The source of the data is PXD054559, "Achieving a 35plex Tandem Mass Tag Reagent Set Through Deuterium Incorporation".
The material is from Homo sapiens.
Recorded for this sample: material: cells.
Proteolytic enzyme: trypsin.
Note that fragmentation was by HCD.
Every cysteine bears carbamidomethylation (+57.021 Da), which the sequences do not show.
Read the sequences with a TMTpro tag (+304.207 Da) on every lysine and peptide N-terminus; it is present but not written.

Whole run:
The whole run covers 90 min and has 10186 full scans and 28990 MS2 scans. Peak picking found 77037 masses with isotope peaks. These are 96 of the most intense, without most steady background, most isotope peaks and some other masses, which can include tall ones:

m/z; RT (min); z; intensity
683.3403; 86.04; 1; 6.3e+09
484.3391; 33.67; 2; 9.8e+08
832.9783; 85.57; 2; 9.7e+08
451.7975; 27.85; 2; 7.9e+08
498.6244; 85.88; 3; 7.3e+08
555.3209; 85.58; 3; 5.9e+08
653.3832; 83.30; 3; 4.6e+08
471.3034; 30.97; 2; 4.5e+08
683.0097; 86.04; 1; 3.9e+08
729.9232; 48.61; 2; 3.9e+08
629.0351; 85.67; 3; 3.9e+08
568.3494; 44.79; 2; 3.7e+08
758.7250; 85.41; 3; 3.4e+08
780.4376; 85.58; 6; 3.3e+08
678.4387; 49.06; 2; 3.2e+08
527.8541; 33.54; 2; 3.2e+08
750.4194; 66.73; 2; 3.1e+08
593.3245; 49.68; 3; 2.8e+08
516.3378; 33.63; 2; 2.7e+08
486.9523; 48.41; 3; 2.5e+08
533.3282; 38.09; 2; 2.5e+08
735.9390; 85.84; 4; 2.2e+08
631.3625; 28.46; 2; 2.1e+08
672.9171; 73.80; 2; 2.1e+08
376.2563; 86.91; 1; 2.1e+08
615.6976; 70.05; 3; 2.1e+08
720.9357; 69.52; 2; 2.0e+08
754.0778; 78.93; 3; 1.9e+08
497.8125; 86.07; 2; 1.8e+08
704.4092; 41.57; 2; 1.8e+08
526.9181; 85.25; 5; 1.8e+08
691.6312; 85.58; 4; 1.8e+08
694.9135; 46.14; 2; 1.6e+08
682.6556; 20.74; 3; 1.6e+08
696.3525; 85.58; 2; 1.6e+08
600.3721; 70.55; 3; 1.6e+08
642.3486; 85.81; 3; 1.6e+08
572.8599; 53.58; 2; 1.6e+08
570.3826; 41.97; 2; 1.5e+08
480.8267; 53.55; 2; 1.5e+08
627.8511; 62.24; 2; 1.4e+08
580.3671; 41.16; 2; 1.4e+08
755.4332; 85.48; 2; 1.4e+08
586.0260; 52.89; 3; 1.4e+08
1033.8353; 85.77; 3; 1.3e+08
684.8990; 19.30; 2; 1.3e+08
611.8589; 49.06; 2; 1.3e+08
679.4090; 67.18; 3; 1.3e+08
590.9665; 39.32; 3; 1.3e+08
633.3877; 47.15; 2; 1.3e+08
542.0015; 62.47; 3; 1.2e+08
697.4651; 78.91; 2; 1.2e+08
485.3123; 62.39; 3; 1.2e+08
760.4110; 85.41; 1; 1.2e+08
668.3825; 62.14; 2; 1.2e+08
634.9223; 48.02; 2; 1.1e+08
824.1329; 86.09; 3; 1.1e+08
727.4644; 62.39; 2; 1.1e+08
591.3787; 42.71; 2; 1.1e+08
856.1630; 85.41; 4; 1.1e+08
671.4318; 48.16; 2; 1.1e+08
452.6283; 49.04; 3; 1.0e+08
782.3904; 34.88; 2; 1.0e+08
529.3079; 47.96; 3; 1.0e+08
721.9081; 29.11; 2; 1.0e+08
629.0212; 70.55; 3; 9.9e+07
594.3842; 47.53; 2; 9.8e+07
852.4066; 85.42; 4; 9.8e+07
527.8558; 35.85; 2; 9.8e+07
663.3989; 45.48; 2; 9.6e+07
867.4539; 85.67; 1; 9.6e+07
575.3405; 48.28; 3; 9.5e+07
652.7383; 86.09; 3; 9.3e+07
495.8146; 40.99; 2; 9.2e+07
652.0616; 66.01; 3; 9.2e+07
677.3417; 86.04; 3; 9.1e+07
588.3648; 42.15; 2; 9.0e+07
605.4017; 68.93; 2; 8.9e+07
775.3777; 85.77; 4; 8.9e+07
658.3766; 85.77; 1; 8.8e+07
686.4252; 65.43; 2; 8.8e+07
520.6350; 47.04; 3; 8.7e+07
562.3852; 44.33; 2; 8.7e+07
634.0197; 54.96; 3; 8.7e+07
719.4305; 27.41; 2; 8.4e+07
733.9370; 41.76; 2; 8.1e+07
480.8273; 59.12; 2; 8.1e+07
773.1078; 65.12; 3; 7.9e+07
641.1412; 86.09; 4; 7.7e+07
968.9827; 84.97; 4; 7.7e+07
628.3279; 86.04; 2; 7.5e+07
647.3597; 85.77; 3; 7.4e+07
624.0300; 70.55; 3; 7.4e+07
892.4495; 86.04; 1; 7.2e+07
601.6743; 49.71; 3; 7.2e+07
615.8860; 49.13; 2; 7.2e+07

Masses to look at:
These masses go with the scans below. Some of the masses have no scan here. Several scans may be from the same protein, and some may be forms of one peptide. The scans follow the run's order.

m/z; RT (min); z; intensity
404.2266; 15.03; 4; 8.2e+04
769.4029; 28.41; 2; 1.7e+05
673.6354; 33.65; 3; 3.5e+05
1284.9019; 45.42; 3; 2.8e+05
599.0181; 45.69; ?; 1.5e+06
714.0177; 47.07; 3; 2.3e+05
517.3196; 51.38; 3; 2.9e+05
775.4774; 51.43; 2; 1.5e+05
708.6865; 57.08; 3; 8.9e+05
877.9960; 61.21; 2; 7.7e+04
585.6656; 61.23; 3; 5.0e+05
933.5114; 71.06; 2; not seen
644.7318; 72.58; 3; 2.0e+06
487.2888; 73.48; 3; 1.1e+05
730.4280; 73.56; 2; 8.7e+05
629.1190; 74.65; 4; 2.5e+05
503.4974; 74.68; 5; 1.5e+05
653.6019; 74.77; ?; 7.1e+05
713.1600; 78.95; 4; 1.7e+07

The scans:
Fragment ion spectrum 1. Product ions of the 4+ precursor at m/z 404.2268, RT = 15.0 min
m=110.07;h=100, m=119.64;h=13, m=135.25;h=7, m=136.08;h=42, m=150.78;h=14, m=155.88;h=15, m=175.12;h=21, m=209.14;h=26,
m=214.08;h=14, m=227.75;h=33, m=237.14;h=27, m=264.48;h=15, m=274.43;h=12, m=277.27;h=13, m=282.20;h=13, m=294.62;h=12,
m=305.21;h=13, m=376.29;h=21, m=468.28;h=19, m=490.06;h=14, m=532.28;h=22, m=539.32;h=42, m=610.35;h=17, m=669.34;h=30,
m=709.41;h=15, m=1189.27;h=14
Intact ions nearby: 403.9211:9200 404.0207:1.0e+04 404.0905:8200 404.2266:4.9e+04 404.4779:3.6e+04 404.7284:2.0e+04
Best hit: YAAVHVHTNAAR
Reliability: 99%
Annotation: imm(H) 110.07, imm(Y) 136.08, b2 539.32, y6 669.34, int VH 237.14, int VH-CO 209.14, y5 532.28, y1 175.12, b1 468.28, b3 610.35, b4 709.41, tag ion 305.21

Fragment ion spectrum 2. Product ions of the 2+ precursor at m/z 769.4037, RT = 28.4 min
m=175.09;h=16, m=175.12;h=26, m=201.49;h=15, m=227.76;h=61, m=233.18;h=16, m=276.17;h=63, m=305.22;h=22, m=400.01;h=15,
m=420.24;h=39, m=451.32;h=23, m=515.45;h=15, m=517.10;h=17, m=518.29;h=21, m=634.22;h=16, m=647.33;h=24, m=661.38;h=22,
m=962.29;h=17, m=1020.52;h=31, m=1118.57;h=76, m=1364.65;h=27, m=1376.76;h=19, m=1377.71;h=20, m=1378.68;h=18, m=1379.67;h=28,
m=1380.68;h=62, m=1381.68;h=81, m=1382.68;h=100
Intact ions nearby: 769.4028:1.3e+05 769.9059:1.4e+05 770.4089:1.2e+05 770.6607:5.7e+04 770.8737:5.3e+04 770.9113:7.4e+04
Best hit: DIQTEEIETR
Reliability: 99%
Annotation: y9 1118.57, y2 276.17, b1 420.24, b6 1020.52, y1 175.12, y5 647.33, tag ion 305.22, b3 661.38, y4 518.29

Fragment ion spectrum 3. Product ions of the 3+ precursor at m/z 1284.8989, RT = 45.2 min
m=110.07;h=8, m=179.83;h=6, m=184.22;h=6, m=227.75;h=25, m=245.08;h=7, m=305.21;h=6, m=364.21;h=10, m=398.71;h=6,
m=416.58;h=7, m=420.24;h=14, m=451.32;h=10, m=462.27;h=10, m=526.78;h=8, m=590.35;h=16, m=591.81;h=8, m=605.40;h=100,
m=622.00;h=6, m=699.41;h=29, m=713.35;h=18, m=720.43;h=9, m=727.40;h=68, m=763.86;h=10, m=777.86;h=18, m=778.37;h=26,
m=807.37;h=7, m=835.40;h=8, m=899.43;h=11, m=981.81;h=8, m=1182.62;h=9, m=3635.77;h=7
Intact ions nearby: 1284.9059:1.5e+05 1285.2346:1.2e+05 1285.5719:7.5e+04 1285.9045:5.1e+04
Best hit: none found

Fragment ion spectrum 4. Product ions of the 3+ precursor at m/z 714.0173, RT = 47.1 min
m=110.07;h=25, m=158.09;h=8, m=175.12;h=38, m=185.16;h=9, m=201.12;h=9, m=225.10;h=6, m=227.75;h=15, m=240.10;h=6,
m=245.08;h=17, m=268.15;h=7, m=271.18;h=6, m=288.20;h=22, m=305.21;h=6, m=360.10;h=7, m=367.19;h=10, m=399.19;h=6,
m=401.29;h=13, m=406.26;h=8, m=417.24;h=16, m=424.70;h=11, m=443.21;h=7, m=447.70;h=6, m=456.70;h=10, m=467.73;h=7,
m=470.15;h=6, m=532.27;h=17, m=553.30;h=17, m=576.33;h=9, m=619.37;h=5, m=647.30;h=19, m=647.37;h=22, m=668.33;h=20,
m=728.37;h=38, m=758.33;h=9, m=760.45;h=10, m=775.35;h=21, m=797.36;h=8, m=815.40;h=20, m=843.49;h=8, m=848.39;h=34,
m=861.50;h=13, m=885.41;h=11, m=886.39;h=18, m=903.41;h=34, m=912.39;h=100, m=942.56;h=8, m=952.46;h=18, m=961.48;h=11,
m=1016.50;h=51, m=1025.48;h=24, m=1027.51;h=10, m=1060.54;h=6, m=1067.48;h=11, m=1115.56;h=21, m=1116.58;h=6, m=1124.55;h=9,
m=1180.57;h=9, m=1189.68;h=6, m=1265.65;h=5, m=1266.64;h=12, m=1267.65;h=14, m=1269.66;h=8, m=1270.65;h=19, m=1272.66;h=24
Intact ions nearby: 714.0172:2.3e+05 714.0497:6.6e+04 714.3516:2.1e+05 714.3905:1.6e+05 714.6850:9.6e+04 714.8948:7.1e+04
Best hit: TM[Oxidation]DEDIVIQQDDEIR
Reliability: 99%
Annotation: b5 912.39, y8 1016.50, y1 175.12, b5-CH4SO 848.39, y7 903.41, b6 1025.48, y2 288.20, y6 775.35, y9 1115.56, b3 668.33, y5 647.30, y7-NH3 886.39, int DE 245.08, y4 532.27, b2 553.30, y3 417.24, b6-CH4SO 961.48, y7-H2O 885.41, y6-NH3 758.33, b7 1124.55, y1-NH3 158.09, b4 797.36, b1 406.26, y7-H2O++ 443.21, int DED 360.10, b7-CH4SO 1060.54, y2-NH3 271.18, tag ion 305.21

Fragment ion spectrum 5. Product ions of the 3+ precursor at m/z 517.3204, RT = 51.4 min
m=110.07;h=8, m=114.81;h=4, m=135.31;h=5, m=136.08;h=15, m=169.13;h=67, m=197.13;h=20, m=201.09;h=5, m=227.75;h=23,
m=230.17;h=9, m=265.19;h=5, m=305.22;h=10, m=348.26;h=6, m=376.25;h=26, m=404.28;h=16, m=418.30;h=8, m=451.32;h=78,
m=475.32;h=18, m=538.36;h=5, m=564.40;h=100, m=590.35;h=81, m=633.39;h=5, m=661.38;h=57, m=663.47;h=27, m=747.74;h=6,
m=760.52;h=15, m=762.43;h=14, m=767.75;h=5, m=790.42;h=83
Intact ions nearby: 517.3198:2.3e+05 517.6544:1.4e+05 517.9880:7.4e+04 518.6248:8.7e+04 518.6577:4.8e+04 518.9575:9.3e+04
Best hit: AVDAEPVLK
Reliability: 99%
Annotation: y2 564.40, b5 790.42, b3 590.35, y1 451.32, int PV-CO 169.13, b4 661.38, y3 663.47, b1 376.25, int PV 197.13, b2 475.32, y4 760.52, a5 762.43, tag ion 305.22, a1 348.26, a4 633.39, int AE 201.09

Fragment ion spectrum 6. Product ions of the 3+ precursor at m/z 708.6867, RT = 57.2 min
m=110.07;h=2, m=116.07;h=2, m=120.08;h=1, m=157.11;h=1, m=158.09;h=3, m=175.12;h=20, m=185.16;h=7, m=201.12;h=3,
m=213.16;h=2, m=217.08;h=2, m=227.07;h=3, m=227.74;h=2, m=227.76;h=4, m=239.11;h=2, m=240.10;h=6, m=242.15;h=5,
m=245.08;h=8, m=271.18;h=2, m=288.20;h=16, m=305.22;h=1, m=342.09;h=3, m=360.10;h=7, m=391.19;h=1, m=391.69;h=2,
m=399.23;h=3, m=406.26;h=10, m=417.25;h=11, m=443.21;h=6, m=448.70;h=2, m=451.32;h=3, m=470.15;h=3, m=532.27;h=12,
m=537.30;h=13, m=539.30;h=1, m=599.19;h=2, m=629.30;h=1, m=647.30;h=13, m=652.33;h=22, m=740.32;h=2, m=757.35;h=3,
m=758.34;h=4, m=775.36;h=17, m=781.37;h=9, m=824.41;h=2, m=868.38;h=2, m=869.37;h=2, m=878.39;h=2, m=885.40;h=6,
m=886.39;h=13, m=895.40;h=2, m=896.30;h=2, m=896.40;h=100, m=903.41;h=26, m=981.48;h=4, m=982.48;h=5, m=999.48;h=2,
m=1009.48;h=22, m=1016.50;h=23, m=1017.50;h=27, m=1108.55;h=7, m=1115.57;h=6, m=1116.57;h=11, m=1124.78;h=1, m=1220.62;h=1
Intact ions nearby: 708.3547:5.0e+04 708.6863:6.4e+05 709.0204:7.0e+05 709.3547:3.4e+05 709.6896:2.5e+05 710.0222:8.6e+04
Against scan 4, this peptide measures about 15.99 Da lighter. The peaks in common include scan 4's y2, y3, y4, y5, y6, y7, y8 and y9. Moved by the same mass: that scan's b2 to 537.30, b3 to 652.33, b4 to 781.37, b5 to 896.40, b6 to 1009.48.
Best hit: TMDEDIVIQQDDEIR
Reliability: 99%
Annotation: b5 896.40, y8 isotope 1017.50, y7 903.41, y8 1016.50, b6 1009.48, b3 652.33, y1 175.12, y6 775.36, y2 288.20, y7-NH3 886.39, b2 537.30, y5 647.30, y4 532.27, y3 417.25, b1 406.26, b4 781.37, int DE 245.08, b7 1108.55, int IV-CO 185.16, int DED 360.10, y9 1115.57, y7-H2O 885.40, y7-H2O++ 443.21, int IQ 242.15, y6-NH3 758.34, y6-H2O 757.35, y1-NH3 158.09, int DE-H2O 227.07, y3-H2O 399.23, int DED-H2O 342.09, y2-NH3 271.18, b5-H2O 878.39, int IV 213.16, int DE-CO 217.08, y8-NH3 999.48, y1-H2O 157.11

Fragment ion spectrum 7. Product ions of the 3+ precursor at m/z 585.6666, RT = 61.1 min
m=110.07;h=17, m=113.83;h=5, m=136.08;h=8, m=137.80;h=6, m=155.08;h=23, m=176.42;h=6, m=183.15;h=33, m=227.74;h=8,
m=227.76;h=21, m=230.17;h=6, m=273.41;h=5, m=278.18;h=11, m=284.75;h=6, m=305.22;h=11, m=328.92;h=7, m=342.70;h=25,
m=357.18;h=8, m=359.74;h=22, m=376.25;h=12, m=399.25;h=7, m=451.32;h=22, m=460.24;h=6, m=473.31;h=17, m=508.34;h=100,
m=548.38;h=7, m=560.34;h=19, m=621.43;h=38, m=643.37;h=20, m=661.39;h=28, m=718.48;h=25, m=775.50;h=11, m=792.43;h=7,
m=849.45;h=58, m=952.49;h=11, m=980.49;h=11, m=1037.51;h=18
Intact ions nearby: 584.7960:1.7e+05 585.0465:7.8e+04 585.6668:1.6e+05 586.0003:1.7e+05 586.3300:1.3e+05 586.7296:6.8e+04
Best hit: PASTMGMGPLGK
Reliability: 99%
Annotation: y2 508.34, b6 849.45, y3 621.43, b4 661.39, y4 718.48, int GP 155.08, y1 451.32, y4++ 359.74, b4-H2O 643.37, b3 560.34, b8 1037.51, b2 473.31, tag ion 305.22, y5 775.50, b7 980.49, a7 952.49, b5 792.43

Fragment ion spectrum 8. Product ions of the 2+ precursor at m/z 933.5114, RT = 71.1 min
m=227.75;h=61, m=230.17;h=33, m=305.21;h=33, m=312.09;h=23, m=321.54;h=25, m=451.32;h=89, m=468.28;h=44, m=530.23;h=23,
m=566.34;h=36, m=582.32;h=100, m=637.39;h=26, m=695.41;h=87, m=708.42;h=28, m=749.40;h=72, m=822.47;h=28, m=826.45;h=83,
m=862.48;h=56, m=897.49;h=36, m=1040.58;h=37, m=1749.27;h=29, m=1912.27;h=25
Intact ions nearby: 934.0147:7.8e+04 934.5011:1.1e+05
Best hit: YNIMAFNAADK
Reliability: 99%
Annotation: b2 582.32, y1 451.32, b3 695.41, b4 826.45, b1 468.28, y7 1040.58, b5 897.49, tag ion 305.21, y5 822.47, y4 708.42, y3 637.39

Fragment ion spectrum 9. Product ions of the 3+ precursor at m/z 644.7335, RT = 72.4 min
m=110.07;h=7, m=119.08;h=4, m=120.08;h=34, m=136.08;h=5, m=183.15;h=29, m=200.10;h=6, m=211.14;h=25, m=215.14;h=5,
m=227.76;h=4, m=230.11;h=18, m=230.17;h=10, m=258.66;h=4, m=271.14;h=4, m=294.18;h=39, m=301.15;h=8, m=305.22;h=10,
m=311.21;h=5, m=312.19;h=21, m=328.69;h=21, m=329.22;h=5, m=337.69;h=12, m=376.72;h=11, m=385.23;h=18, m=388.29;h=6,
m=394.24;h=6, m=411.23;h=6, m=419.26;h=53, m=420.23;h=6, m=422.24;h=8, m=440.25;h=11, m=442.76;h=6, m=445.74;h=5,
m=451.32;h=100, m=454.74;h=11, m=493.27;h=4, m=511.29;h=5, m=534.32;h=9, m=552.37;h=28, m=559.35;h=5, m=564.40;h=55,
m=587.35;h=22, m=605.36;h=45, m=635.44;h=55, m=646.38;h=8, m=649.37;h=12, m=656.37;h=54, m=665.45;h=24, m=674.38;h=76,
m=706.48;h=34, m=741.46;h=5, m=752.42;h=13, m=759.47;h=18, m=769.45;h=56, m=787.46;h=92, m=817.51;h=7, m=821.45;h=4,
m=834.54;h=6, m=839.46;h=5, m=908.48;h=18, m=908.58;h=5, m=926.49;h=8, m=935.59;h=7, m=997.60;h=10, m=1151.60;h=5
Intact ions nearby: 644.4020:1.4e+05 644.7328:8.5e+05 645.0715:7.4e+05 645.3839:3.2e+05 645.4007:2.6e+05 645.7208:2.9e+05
Best hit: NPASLPLTQAALK
Reliability: 99%
Annotation: y1 451.32, b5 787.46, b4 674.38, b5-H2O 769.45, y2 564.40, y3 635.44, b4-H2O 656.37, b1 419.26, int PLT-H2O 294.18, y4 706.48, int LP-CO 183.15, int LP 211.14, b3 587.35, int PLT 312.19, a5 759.47, int TQ 230.11, int PLTQ 440.25, tag ion 305.22, b7 997.60, a4 646.38, int TQA 301.15, y6 935.59, y5-NH3 817.51, y5 834.54, int QA 200.10, int LT 215.14, int PLTQA 511.29, a3 559.35, int QAA 271.14
Looks chimeric with: ASAAFSSVGSVITK/3 at m/z 645.05, with b3 534.32, y2 552.37, b4 605.36, y3 665.45, b5 752.42, b6 839.46, y6 908.58, b7 926.49

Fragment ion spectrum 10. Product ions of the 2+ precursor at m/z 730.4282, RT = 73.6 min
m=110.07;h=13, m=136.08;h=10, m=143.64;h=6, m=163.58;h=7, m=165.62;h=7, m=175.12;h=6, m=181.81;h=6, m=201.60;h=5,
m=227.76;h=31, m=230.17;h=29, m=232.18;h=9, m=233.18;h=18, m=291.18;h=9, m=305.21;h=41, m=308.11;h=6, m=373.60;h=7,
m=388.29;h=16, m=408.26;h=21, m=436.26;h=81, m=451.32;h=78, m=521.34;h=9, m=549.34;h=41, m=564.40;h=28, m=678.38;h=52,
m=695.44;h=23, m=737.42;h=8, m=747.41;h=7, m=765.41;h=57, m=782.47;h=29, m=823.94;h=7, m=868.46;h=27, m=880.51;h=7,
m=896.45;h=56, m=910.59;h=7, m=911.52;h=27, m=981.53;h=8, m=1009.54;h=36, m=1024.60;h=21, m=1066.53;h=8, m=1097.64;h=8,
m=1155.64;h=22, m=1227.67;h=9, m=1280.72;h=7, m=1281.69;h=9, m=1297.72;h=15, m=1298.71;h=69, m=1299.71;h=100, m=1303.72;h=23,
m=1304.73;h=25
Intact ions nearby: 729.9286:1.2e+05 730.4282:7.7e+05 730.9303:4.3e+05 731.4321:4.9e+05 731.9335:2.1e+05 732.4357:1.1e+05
Best hit: MLEAM[Oxidation]IK
Reliability: 98%
Annotation: b1 436.26, y1 451.32, b5 896.45, b3 678.38, tag ion 305.21, b2 549.34, b6 1009.54, y4 782.47, y2 564.40, y5 911.52, a5 868.46, y6 1024.60, a1 408.26, a2 521.34

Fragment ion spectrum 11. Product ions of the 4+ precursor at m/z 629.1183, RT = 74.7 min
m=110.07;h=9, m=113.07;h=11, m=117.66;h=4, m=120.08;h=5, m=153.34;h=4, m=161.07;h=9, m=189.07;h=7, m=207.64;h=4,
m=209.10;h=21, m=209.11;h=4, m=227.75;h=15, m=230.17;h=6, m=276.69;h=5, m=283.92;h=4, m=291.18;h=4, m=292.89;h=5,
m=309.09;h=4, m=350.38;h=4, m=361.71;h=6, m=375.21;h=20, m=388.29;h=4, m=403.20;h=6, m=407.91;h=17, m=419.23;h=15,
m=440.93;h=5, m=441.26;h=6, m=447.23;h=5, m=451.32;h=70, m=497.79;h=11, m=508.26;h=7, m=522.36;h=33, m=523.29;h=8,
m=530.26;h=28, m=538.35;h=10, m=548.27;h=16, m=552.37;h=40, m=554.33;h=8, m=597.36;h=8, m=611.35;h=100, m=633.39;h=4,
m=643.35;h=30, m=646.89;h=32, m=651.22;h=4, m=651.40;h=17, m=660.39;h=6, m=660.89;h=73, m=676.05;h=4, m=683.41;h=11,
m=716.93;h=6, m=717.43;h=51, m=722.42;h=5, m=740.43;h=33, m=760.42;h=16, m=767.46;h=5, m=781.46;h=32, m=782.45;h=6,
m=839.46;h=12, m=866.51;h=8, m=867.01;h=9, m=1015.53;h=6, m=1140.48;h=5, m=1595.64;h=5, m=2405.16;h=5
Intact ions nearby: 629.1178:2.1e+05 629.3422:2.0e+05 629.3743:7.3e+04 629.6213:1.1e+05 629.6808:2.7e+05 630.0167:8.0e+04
Best hit: GRPLHELNVLQLGMEAK
Reliability: 99%
Annotation: b8++ 611.35, b9++ 660.89, y1 451.32, b10++ 717.43, y2 522.36, b11++ 781.46, y9++ 646.89, y3 651.40, b8+++ 407.91, y5 839.46, b6++ 497.79, int GM-CO 161.07, b13++ isotope 867.01, imm(H) 110.07, b7++ 554.33, y8++ 597.36, b13++ 866.51, int GM 189.07, y4 782.45, b9+++ isotope 441.26, b9+++ 440.93, y3-H2O 633.39

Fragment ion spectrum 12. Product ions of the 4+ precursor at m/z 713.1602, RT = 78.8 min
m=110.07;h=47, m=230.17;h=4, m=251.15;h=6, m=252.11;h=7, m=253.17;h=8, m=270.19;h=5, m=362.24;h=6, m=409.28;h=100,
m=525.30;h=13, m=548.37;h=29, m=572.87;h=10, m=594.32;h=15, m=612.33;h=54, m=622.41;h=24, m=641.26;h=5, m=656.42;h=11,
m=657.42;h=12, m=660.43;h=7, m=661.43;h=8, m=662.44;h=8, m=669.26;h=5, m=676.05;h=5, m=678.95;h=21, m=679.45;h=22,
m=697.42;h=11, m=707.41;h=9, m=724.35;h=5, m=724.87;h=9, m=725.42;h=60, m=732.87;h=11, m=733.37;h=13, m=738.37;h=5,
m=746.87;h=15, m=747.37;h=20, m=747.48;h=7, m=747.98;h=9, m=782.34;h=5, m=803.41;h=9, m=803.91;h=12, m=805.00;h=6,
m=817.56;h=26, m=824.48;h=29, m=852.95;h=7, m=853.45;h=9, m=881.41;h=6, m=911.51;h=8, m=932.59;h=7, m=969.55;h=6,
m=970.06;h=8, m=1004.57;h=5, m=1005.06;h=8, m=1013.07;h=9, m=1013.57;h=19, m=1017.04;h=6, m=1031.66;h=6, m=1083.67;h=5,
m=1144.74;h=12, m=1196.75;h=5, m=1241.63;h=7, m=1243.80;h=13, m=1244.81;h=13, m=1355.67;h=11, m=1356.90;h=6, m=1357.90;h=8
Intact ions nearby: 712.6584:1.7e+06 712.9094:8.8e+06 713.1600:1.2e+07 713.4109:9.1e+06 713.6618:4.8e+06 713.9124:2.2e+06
Best hit: GYSLVSGGTDNHLVLVDLRPK isolated at M+1
Reliability: 90%
Annotation: y4++ 409.28, b4 725.42, b3 612.33, imm(H) 110.07, b5 824.48, y2 548.37, y4 817.56, y8++ 622.41, y9++ isotope 679.45, y9++ 678.95, b12++ isotope 747.37, y16++ isotope 1013.57, b12++ 746.87, b3-H2O 594.32, b2 525.30, y8 isotope 1244.81, y8 1243.80, y7 1144.74, b13++ isotope 803.91, b11 1355.67, a4 697.42, y7++ 572.87, y16++ 1013.07, b13++ 803.41, b4-H2O 707.41, y10++ isotope 747.98, b14++ isotope 853.45, y15++ isotope 970.06, b6 911.51, y9 isotope 1357.90, y16-NH3++ isotope 1005.06, int NH 252.11, b10 1241.63, y10++ 747.48, y5 932.59, b14++ 852.95, y9 1356.90, b1 362.24, y15++ 969.55, y6 1031.66, int HL 251.15, int LR 270.19, b12-NH3++ 738.37, y16-NH3++ 1004.57

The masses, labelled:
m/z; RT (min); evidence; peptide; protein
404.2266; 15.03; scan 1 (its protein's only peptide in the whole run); YAAVHVHTNAAR; PPM1F (rests on one peptide)
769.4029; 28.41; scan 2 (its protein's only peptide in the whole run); DIQTEEIETR; DYNC2I1 (rests on one peptide)
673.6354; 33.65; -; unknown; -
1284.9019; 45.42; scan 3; unknown; -
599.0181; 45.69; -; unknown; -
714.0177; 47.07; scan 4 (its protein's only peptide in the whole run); TM[Oxidation]DEDIVIQQDDEIR; POLR2G (rests on one peptide)
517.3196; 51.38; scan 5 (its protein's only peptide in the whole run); AVDAEPVLK; SIKE1 (rests on one peptide)
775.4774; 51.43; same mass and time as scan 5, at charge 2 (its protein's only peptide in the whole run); AVDAEPVLK; SIKE1 (rests on one peptide)
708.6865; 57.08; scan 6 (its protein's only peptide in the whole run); TMDEDIVIQQDDEIR; POLR2G (rests on one peptide)
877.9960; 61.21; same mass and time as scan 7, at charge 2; PASTMGMGPLGK; TCOF1
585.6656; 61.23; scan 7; PASTMGMGPLGK; TCOF1
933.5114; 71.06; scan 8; YNIMAFNAADK; GTF2F1
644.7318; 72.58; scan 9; NPASLPLTQAALK; TCOF1
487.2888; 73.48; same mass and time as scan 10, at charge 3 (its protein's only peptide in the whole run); MLEAM[Oxidation]IK; MICALL1 (rests on one peptide)
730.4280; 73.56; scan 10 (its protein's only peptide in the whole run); MLEAM[Oxidation]IK; MICALL1 (rests on one peptide)
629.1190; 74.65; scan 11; GRPLHELNVLQLGMEAK; VPS13C
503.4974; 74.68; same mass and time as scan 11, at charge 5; GRPLHELNVLQLGMEAK; VPS13C
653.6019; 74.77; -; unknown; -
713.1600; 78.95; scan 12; GYSLVSGGTDNHLVLVDLRPK isolated at M+1; SHMT2

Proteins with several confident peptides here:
- Scans 7 and 9: 2 peptides of Treacle protein (TCOF1, Q13428). These scans cover residues 508-519 and 1066-1078 of its 1488 residues.